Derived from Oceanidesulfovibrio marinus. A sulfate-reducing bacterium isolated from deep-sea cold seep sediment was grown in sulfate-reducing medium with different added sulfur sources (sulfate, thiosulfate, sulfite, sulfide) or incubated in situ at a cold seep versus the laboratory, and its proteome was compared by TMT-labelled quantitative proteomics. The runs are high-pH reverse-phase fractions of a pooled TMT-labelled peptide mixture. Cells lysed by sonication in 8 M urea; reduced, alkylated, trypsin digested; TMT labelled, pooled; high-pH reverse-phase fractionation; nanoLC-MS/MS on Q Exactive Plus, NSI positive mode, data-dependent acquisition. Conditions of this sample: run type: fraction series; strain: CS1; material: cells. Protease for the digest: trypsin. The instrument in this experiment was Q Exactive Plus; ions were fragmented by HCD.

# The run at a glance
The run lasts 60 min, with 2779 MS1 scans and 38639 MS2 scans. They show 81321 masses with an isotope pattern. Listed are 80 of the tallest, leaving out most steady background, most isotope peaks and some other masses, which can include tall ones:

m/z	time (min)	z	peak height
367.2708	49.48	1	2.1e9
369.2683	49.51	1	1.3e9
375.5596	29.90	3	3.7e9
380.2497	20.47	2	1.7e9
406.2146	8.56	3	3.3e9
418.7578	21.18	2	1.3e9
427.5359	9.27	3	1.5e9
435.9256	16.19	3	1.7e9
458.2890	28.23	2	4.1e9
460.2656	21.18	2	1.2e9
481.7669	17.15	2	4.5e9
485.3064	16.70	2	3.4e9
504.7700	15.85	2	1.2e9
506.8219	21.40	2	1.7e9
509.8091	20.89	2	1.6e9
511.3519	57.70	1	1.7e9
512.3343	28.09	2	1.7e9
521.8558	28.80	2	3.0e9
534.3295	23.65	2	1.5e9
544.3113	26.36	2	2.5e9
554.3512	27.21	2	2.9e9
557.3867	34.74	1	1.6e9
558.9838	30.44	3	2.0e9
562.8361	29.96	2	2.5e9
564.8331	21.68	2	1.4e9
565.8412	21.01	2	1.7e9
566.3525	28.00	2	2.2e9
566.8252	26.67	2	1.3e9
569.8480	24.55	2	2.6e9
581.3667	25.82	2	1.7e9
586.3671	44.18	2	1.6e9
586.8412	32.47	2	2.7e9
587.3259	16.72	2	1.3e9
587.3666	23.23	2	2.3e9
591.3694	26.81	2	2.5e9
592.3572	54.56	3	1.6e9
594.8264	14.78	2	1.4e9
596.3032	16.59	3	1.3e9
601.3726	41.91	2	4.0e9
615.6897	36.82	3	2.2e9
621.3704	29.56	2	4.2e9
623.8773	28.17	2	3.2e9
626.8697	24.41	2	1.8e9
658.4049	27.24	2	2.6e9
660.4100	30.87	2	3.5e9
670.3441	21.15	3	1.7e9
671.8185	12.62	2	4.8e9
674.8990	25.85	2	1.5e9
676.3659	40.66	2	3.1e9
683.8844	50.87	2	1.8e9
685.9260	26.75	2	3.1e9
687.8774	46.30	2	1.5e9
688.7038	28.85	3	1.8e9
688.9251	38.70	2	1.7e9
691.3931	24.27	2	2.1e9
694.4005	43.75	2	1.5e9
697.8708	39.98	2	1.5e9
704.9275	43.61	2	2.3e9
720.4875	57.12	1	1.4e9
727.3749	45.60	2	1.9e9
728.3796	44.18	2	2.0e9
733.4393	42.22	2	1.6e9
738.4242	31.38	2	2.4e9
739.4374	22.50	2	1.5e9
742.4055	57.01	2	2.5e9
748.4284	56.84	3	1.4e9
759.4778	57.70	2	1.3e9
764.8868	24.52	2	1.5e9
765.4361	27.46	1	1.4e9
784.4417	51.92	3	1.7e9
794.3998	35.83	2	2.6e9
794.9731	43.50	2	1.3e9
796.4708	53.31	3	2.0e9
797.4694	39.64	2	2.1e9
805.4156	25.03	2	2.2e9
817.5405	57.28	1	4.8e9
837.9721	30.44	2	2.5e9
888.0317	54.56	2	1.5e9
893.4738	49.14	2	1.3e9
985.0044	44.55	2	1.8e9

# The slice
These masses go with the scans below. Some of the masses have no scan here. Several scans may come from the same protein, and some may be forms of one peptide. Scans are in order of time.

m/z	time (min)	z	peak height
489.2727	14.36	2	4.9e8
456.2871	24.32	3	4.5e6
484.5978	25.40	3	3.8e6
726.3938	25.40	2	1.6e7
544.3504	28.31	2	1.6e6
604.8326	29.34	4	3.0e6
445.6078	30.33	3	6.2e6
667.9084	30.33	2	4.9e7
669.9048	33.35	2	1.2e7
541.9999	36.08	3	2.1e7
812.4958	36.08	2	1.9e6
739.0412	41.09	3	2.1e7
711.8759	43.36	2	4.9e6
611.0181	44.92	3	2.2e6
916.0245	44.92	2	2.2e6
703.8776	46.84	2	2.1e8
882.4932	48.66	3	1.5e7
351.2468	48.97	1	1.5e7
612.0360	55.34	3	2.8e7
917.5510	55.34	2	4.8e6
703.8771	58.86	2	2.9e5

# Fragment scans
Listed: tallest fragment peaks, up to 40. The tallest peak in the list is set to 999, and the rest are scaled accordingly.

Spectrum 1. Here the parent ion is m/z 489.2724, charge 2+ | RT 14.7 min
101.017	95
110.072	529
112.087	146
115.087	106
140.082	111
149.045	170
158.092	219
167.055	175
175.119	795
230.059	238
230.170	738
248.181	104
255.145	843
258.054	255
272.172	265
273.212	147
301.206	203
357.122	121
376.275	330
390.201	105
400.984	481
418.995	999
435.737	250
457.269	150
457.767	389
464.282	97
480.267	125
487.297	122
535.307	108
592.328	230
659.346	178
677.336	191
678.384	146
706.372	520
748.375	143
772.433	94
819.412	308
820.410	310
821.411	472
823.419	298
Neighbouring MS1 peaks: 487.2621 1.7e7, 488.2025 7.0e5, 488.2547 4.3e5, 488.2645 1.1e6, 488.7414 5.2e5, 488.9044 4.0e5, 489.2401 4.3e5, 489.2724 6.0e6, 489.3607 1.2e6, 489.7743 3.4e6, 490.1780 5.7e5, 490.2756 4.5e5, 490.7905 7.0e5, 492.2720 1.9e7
Identified fragments: y1 +R (175.119), y2 +P (272.172), y6 (677.336), b1 +[TMT6plex]-A (301.206), b3 +SF (535.307), b4 +G (592.328), b5 +N (706.372), y1-NH3 (158.092), y2-NH3 (255.145), a1 (273.212), precursor-H2O^2 (480.267), imm R-NH3 (112.087), tag ion (230.170)
Top hit: [TMT6plex]-ASFGNPR
Conf.: near certain, 98%
From: pyruvate carboxylase (E8L03_04525, A0ABX6NCB6)

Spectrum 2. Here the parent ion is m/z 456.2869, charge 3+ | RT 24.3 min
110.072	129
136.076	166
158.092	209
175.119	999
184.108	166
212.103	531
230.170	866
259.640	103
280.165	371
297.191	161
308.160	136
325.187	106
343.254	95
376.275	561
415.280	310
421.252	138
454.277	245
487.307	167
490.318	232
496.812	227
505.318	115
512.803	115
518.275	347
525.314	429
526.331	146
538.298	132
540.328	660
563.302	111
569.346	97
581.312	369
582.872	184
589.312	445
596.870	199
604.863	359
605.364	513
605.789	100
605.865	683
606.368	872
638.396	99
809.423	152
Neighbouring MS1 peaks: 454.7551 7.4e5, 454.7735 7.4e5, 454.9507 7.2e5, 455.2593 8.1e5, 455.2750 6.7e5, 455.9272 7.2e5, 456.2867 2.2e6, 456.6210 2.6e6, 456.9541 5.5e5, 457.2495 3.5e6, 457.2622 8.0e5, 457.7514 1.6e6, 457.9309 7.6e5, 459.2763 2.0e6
Identified fragments: y1 +R (175.119), y4 +YSI (538.298), y6^2 +K[TMT6plex]E (512.803), b1 +[TMT6plex]-L (343.254), b3^2 +K[TMT6plex]E (415.280), b4^2 +Y (496.812), b5^2 +S (540.328), b6^2 +I (596.870), y1-NH3 (158.092), imm Y (136.076), tag ion (230.170)
Top hit: [TMT6plex]-LK[TMT6plex]EYSIR
Conf.: near certain, 98%
From: pyruvate carboxylase (E8L03_04525, A0ABX6NCB6)

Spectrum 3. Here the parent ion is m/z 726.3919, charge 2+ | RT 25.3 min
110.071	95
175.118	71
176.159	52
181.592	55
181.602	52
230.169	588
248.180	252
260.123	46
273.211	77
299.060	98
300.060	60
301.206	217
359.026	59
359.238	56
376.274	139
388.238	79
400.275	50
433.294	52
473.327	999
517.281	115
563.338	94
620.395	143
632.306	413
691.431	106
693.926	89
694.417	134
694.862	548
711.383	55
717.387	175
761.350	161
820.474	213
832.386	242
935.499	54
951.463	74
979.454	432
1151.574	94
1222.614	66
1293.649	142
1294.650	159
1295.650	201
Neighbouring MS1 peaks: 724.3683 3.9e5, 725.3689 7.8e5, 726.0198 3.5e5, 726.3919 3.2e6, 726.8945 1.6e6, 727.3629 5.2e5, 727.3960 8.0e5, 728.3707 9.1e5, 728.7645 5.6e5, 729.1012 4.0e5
Identified fragments: y1 +K[TMT6plex] (376.274), y2 +P (473.327), y3 +F (620.395), y4 +A (691.431), y5 +E (820.474), y6 +D (935.499), y8 +SE (1151.574), b1 +[TMT6plex]-A (301.206), b2 +S (388.238), b3 +E (517.281), b4 +D (632.306), b5 +E (761.350), b6 +A (832.386), b7 +F (979.454), a1 (273.211), a7 (951.463), precursor-H2O^2 (717.387), tag ion (230.169)
Top hit: [TMT6plex]-ASEDEAFPK[TMT6plex]
Conf.: near certain, 99%
From: pyruvate carboxylase (E8L03_04525, A0ABX6NCB6)

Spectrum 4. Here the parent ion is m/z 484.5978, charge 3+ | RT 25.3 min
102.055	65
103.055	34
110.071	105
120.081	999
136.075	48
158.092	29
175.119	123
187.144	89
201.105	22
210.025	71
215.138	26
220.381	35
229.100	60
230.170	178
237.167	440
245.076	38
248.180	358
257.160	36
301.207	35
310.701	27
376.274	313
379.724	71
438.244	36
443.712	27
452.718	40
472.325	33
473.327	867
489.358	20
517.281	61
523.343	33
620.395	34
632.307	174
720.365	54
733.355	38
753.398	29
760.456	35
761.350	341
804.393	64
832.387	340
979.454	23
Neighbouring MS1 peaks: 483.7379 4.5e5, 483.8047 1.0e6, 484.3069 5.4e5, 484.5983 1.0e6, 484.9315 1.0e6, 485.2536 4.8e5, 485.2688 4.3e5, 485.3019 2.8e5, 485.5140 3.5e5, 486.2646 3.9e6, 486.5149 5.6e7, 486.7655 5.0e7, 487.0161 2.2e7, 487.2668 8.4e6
The same neutral mass as scan 3, in a different charge state and at about the same time. Shared peaks include scan 3's b3, b4, b5, b6, b7, y1, y2 and y3.
Identified fragments: y1 +K[TMT6plex] (376.274), y2 +P (473.327), y2^2 (237.167), y3 +F (620.395), y3^2 (310.701), b1 +[TMT6plex]-A (301.207), b3 +SE (517.281), b4 +D (632.307), b5 +E (761.350), b6 +A (832.387), b7 +F (979.454), a5 (733.355), a6 (804.393), int ED (245.076), imm E (102.055), imm F (120.081), tag ion (230.170)
Top hit: [TMT6plex]-ASEDEAFPK[TMT6plex]
Conf.: near certain, 99%
From: pyruvate carboxylase (E8L03_04525, A0ABX6NCB6)

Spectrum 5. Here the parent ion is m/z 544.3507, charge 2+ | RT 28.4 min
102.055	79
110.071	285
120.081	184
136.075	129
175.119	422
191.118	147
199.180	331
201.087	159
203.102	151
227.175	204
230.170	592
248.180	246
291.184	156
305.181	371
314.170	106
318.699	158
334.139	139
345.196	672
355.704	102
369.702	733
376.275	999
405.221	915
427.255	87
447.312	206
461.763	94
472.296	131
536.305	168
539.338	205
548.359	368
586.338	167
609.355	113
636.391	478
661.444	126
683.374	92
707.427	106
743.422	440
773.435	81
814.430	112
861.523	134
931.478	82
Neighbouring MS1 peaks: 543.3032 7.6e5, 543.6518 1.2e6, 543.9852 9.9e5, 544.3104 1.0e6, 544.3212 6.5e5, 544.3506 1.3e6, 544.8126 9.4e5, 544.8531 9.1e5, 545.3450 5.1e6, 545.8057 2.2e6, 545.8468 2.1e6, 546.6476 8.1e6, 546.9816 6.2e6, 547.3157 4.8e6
Identified fragments: y1 +K[TMT6plex] (376.275), y2 +A (447.312), y3 +T (548.359), y4 +I (661.444), y6 +AE (861.523), b2 +LI (227.175), b4 +AE (427.255), a2 (199.180), int IAE (314.170), imm E (102.055), tag ion (230.170)
Top hit: LIAEITAK[TMT6plex]
Conf.: near certain, 99%
From: pyruvate carboxylase (E8L03_04525, A0ABX6NCB6)

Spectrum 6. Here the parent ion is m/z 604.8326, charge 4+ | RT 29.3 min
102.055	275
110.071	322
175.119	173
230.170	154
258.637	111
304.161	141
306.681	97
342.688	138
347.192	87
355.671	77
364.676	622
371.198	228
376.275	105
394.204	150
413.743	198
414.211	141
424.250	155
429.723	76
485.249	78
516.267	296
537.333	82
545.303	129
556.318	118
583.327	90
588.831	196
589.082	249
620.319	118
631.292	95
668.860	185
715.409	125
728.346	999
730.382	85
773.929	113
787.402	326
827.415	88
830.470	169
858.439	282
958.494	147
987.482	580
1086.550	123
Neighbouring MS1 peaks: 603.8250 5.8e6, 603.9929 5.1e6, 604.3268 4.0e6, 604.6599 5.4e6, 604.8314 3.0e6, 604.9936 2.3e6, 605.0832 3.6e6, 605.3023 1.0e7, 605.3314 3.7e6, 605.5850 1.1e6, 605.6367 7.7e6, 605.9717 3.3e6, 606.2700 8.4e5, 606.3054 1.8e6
Identified fragments: y1 +R (175.119), b3 +[TMT6plex]-FNE (620.319), b7^2 (668.860), b9^2 +PL (773.929), b10^2 +L (830.470), y5-CH4SO (556.318), precursor-CH4SO^4 (588.831), imm E (102.055), imm H (110.071), tag ion (230.170), precursor-CH4SO^4 M+1 (589.082)
Top hit: [TMT6plex]-FNEEETK[TMT6plex]PLLHAM[Oxidation]QVR
Conf.: very likely, 90%
From: pyruvate carboxylase (E8L03_04525, A0ABX6NCB6)
Further peaks fit a co-eluting peptide: [TMT6plex]-GHIM[Oxidation]GIDQGLGEAIR, 3+, precursor 604.66. Ions: b2 (424.250), b3 (537.333), y5 (545.303), y7 (715.409), y9 (958.494)

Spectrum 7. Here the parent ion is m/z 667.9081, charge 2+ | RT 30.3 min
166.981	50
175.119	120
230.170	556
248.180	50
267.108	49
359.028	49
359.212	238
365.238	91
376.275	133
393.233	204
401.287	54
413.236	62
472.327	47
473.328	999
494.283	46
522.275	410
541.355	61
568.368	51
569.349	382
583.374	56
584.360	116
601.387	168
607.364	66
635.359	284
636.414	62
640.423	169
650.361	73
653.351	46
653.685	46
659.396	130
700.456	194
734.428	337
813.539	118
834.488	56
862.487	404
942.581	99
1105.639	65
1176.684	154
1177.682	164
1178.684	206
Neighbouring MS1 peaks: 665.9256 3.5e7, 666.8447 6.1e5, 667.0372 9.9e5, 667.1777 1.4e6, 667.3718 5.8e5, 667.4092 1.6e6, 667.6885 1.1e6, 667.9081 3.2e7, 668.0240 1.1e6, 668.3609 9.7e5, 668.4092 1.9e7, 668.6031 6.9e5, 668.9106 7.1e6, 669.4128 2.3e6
Identified fragments: y1 +K[TMT6plex] (376.275), y2 +P (473.328), y3 +Q (601.387), y4 +V (700.456), y5 +I (813.539), y6 +E (942.581), b1 +[TMT6plex]-Y (393.233), b2 +E (522.275), b3 +I (635.359), b4 +V (734.428), b5 +Q (862.487), y3-H2O (583.374), y3-NH3 (584.360), a1 (365.238), a2 (494.283), a3 (607.364), a5 (834.488), precursor-NH3^2 (659.396), tag ion (230.170)
Top hit: [TMT6plex]-YEIVQPK[TMT6plex]
Conf.: near certain, 99%
From: pyruvate carboxylase (E8L03_04525, A0ABX6NCB6)

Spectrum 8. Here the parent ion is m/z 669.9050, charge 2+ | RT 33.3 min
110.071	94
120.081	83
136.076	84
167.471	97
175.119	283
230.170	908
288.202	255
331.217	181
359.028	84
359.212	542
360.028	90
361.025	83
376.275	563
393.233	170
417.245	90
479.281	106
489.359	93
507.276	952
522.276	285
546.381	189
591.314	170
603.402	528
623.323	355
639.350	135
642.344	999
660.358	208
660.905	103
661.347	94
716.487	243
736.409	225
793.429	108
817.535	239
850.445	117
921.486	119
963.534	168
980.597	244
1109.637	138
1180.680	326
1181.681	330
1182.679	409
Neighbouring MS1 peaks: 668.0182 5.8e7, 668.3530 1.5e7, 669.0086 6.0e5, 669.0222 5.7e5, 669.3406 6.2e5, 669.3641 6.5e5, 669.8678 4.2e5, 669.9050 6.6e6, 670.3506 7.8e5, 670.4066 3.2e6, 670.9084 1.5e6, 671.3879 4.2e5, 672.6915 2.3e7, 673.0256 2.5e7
Identified fragments: y1 +K[TMT6plex] (376.275), y2 +I (489.359), y3 +G (546.381), y4 +G (603.402), y5 +I (716.487), y6 +T (817.535), y7 +Y (980.597), b1 +[TMT6plex]-E (359.212), b2 +Y (522.276), b3 +T (623.323), b4 +I (736.409), b5 +G (793.429), b6 +G (850.445), b7 +I (963.534), a1 (331.217), precursor-H2O^2 (660.905), imm Y (136.076), tag ion (230.170)
Top hit: [TMT6plex]-EYTIGGIK[TMT6plex]
Conf.: near certain, 99%
From: pyruvate carboxylase (E8L03_04525, A0ABX6NCB6)

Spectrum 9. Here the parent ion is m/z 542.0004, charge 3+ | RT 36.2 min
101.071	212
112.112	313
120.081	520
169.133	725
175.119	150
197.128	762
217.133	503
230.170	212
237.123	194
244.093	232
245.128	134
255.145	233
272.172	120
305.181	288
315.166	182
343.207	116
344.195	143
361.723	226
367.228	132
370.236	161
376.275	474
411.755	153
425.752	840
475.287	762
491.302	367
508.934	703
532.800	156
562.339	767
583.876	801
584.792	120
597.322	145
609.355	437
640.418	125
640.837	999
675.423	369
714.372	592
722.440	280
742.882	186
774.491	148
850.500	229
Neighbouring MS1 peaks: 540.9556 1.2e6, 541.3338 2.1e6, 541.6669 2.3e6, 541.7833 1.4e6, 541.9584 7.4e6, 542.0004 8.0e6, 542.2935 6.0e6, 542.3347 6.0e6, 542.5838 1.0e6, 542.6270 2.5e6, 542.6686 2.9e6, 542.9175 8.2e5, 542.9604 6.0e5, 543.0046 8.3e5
Identified fragments: y1 +K[TMT6plex] (376.275), y2 +D (491.302), y3 +A (562.339), y4 +I (675.423), y5 +V (774.491), b1 +[TMT6plex]-H (367.228), b3 +IE (609.355), b3^2 (305.181), b4 +I (722.440), b4^2 (361.723), b5 +Q (850.500), b5^2 (425.752), b6^2 +V (475.287), imm Q (101.071), tag ion (230.170)
Top hit: [TMT6plex]-HIEIQVIADK[TMT6plex]
Conf.: near certain, 99%
From: pyruvate carboxylase (E8L03_04525, A0ABX6NCB6)

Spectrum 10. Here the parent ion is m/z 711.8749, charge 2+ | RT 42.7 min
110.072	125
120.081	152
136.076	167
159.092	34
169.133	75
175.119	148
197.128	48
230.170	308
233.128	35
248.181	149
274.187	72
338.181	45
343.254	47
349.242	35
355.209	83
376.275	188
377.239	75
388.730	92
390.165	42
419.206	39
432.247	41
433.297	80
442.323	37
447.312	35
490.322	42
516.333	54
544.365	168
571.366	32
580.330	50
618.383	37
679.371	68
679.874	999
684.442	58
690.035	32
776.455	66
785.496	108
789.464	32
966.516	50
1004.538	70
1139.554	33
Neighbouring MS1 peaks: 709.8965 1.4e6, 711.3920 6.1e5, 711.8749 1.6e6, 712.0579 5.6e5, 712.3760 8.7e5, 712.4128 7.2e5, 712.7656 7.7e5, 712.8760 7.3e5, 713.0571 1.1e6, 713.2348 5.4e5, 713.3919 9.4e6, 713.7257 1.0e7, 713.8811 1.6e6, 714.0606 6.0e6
Identified fragments: y1 +R (175.119), y3 +PM[Oxidation] (419.206), b1 +[TMT6plex]-F (377.239), b2 +I (490.322), b4 +GA (618.383), b7 +WAE (1004.538), y3-CH4SO (355.209), a1 (349.242), precursor-CH4SO^2 (679.874), imm F (120.081), imm W (159.092), tag ion (230.170)
Top hit: [TMT6plex]-FIGAWAEPM[Oxidation]R
Conf.: near certain, 99%
From: pyruvate carboxylase (E8L03_04525, A0ABX6NCB6)

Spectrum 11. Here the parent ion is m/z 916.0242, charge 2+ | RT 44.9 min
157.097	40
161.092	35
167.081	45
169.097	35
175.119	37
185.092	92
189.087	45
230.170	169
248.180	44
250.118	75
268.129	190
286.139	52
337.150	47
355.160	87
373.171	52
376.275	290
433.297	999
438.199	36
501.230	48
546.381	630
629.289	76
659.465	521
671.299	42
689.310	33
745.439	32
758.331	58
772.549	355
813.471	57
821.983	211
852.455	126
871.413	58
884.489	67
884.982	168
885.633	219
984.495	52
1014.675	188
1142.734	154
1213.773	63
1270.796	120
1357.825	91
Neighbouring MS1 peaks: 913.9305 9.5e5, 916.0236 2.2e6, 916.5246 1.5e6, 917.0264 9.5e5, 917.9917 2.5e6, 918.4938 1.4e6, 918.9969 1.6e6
Identified fragments: y1 +K[TMT6plex] (376.275), y2 +G (433.297), y3 +L (546.381), y4 +L (659.465), y5 +L (772.549), y6 +L (885.633), y7 +E (1014.675), y8 +Q (1142.734), y9 +A (1213.773), y10 +G (1270.796), y11 +S (1357.825), y14^2 +PST (821.983), b2 +TS (189.087), b3 +P (286.139), b4 +S (373.171), b8 (689.310), y14-NH3^2 (813.471), b3-H2O (268.129), b4-H2O (355.160), b8-H2O (671.299), a2 (161.092), int SP-CO (157.097), int SP-H2O (167.081), int SP (185.092), int PSTSGA (501.230), tag ion (230.170)
Top hit: TSPSTSGAQELLLLGK[TMT6plex]
Conf.: near certain, 99%
From: pyruvate carboxylase (E8L03_04525, A0ABX6NCB6)

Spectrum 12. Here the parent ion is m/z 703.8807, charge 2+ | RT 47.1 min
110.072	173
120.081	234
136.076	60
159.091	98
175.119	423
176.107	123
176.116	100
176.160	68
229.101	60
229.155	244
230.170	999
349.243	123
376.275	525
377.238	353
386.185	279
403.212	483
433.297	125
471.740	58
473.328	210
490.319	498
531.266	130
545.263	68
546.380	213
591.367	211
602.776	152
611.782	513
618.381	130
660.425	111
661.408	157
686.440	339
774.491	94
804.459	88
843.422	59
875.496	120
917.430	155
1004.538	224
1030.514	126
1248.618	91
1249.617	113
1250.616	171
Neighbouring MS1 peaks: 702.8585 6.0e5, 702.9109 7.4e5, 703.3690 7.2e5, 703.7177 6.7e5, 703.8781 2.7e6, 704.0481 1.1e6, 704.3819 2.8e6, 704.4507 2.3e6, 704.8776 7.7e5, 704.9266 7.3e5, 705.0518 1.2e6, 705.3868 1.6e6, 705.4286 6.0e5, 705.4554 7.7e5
Compared with scan 10, this peptide measures about 15.99 Da lighter. Shared peaks include scan 10's b1, b2, b4, b7 and y1. Moved by the same mass: that scan's y3 to 403.212.
Identified fragments: y1 +R (175.119), y3 +PM (403.212), y8 (917.430), y9 +I (1030.514), b1 +[TMT6plex]-F (377.238), b2 +I (490.319), b4 +GA (618.381), b5 +W (804.459), b6 +A (875.496), b7 +E (1004.538), y3-NH3 (386.185), a1 (349.243), imm F (120.081), imm W (159.091), tag ion (230.170)
Top hit: [TMT6plex]-FIGAWAEPMR
Conf.: near certain, 99%
From: pyruvate carboxylase (E8L03_04525, A0ABX6NCB6)

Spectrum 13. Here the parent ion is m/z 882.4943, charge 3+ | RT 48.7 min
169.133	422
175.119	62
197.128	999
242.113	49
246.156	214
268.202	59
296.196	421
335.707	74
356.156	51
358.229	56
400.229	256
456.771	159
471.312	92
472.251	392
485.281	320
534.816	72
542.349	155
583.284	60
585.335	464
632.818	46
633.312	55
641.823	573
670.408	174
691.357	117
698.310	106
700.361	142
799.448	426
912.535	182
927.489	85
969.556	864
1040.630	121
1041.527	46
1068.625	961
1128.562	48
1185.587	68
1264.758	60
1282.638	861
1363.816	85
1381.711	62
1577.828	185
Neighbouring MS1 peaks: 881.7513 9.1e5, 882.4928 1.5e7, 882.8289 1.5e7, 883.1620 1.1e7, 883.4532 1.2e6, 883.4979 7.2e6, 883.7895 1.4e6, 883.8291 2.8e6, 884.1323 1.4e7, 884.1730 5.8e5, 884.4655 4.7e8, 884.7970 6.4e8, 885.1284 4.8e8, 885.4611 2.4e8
Identified fragments: y1 +R (175.119), y2 +A (246.156), y4 +PE (472.251), y5 +I (585.335), y6 +D (700.361), y9 +GAV (927.489), y10 +N (1041.527), y11 +S (1128.562), y12 +G (1185.587), y13 +P (1282.638), y13^2 (641.823), y14 +V (1381.711), y14^2 (691.357), y16 +PV (1577.828), b1 +[TMT6plex]-Q (358.229), b2 +L (471.312), b3 +A (542.349), b4 +Q (670.408), b5 +E (799.448), b6 +L (912.535), b7 +G (969.556), b8 +V (1068.625), b11 +PVV (1363.816), y13-H2O^2 (632.818), y13-NH3^2 (633.312), a8 (1040.630), int VP-CO (169.133), int VP (197.128), int PGS (242.113), int VPV (296.196), int PGSN (356.156)
Top hit: [TMT6plex]-QLAQELGVPVVPGSNGAVDIPEAR
Conf.: very likely, 90%
From: pyruvate carboxylase (E8L03_04525, A0ABX6NCB6)

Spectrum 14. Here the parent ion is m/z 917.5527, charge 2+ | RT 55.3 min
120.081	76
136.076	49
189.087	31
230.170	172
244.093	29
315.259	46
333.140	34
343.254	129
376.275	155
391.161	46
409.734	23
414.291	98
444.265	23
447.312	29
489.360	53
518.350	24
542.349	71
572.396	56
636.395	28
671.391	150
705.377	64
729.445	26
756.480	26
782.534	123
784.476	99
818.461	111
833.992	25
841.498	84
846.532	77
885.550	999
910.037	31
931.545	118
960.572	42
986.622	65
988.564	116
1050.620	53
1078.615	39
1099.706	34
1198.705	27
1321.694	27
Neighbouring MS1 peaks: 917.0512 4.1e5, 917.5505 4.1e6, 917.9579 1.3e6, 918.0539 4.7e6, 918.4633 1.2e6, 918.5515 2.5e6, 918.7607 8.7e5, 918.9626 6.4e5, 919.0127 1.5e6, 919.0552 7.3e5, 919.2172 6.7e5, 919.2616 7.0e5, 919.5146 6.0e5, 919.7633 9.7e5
Identified fragments: y1 +K[TMT6plex] (376.275), y2 +L (489.360), y3 +M[Oxidation] (636.395), y5 +PI (846.532), y7 +GF (1050.620), b1 +[TMT6plex]-L (343.254), b2 +A (414.291), b3 +Q (542.349), b4 +E (671.391), b5 +I (784.476), b6 +G (841.498), b7 +F (988.564), b9 +PI (1198.705), y3-CH4SO (572.396), y5-CH4SO (782.534), y7-CH4SO (986.622), y8-CH4SO (1099.706), a1 (315.259), a5 (756.480), a7 (960.572), precursor-CH4SO^2 (885.550), imm F (120.081), tag ion (230.170)
Top hit: [TMT6plex]-LAQEIGFPIM[Oxidation]LK[TMT6plex]
Conf.: near certain, 99%
From: pyruvate carboxylase (E8L03_04525, A0ABX6NCB6)

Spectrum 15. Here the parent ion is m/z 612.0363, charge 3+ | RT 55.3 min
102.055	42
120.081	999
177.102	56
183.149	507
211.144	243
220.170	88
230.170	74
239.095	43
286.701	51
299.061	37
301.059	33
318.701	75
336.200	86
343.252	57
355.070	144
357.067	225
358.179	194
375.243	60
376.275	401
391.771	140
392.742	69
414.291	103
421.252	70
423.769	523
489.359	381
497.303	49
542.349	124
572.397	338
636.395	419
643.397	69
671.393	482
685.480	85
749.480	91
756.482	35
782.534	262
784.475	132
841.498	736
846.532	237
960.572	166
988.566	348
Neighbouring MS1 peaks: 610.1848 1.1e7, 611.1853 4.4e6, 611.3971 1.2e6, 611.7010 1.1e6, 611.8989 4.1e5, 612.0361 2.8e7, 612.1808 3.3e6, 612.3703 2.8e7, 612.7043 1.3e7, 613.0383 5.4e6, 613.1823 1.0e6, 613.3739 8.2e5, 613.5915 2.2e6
Same neutral mass as scan 14, in a different charge state and at about the same time. The peaks in common include that scan's b4, b5, b6, b7, y1, y2, y3 and y5.
Identified fragments: y1 +K[TMT6plex] (376.275), y2 +L (489.359), y3 +M[Oxidation] (636.395), y3^2 (318.701), y4 +I (749.480), y4^2 (375.243), y5 +P (846.532), y5^2 (423.769), y6^2 +F (497.303), b1 +[TMT6plex]-L (343.252), b2 +A (414.291), b3 +Q (542.349), b4 +E (671.393), b5 +I (784.475), b6 +G (841.498), b7 +F (988.566), y3-CH4SO (572.397), y3-CH4SO^2 (286.701), y4-CH4SO (685.480), y5-CH4SO (782.534), y5-CH4SO^2 (391.771), a4 (643.397), a5 (756.482), a7 (960.572), int PI-CO (183.149), int PI (211.144), int PIM[Oxidation] (358.179), imm E (102.055), imm F (120.081), tag ion (230.170)
Top hit: [TMT6plex]-LAQEIGFPIM[Oxidation]LK[TMT6plex]
Conf.: near certain, 99%
From: pyruvate carboxylase (E8L03_04525, A0ABX6NCB6)

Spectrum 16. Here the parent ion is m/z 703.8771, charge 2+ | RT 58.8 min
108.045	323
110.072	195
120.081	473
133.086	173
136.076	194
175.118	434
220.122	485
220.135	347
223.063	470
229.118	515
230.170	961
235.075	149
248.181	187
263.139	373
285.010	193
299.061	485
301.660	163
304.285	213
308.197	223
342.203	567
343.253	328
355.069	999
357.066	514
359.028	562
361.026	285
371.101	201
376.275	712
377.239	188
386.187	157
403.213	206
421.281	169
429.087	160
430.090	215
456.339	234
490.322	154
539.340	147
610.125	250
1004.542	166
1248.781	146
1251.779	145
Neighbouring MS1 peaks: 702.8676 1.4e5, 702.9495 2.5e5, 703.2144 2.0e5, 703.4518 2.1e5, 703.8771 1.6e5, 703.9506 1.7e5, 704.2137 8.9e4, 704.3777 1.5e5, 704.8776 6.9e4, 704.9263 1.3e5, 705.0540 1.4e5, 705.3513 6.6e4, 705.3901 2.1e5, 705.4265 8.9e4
Same precursor as scan 12, but 12 min later. The peaks in common include scan 12's b1, b2, b7, y1 and y3.
Identified fragments: y1 +R (175.118), y3 +PM (403.213), b1 +[TMT6plex]-F (377.239), b2 +I (490.322), b7 (1004.542), y3-NH3 (386.187), imm F (120.081), tag ion (230.170)
Top hit: [TMT6plex]-FIGAWAEPMR
Conf.: very likely, 90%
From: pyruvate carboxylase (E8L03_04525, A0ABX6NCB6)

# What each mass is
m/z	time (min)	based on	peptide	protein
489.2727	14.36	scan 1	[TMT6plex]-ASFGNPR	pyruvate carboxylase (A0ABX6NCB6)
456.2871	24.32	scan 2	[TMT6plex]-LK[TMT6plex]EYSIR	pyruvate carboxylase (A0ABX6NCB6)
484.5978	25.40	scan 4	[TMT6plex]-ASEDEAFPK[TMT6plex]	pyruvate carboxylase (A0ABX6NCB6)
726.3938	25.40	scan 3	[TMT6plex]-ASEDEAFPK[TMT6plex]	pyruvate carboxylase (A0ABX6NCB6)
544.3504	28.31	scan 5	LIAEITAK[TMT6plex]	pyruvate carboxylase (A0ABX6NCB6)
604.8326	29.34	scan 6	[TMT6plex]-FNEEETK[TMT6plex]PLLHAM[Oxidation]QVR	pyruvate carboxylase (A0ABX6NCB6)
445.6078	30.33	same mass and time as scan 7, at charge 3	[TMT6plex]-YEIVQPK[TMT6plex]	pyruvate carboxylase (A0ABX6NCB6)
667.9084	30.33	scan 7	[TMT6plex]-YEIVQPK[TMT6plex]	pyruvate carboxylase (A0ABX6NCB6)
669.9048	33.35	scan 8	[TMT6plex]-EYTIGGIK[TMT6plex]	pyruvate carboxylase (A0ABX6NCB6)
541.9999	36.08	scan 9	[TMT6plex]-HIEIQVIADK[TMT6plex]	pyruvate carboxylase (A0ABX6NCB6)
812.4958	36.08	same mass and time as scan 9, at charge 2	[TMT6plex]-HIEIQVIADK[TMT6plex]	pyruvate carboxylase (A0ABX6NCB6)
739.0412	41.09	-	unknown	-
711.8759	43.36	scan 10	[TMT6plex]-FIGAWAEPM[Oxidation]R	pyruvate carboxylase (A0ABX6NCB6)
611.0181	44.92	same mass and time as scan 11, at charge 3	TSPSTSGAQELLLLGK[TMT6plex]	pyruvate carboxylase (A0ABX6NCB6)
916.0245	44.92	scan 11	TSPSTSGAQELLLLGK[TMT6plex]	pyruvate carboxylase (A0ABX6NCB6)
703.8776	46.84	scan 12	[TMT6plex]-FIGAWAEPMR	pyruvate carboxylase (A0ABX6NCB6)
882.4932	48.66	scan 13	[TMT6plex]-QLAQELGVPVVPGSNGAVDIPEAR	pyruvate carboxylase (A0ABX6NCB6)
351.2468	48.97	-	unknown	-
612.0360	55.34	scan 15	[TMT6plex]-LAQEIGFPIM[Oxidation]LK[TMT6plex]	pyruvate carboxylase (A0ABX6NCB6)
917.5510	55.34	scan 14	[TMT6plex]-LAQEIGFPIM[Oxidation]LK[TMT6plex]	pyruvate carboxylase (A0ABX6NCB6)
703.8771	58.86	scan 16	[TMT6plex]-FIGAWAEPMR	pyruvate carboxylase (A0ABX6NCB6)

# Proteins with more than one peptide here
- Scans 1, 2, 3, 4, 5, 6, 7, 8, 9, 10, 11, 12, 13, 14, 15 and 16: 12 peptides of pyruvate carboxylase (E8L03_04525, A0ABX6NCB6). These scans cover residues 52-67, 97-105, 114-123, 133-156, 158-169, 201-207, 219-228, 268-274, 336-351, 422-429, 476-483 and 505-511 of its 1234 residues.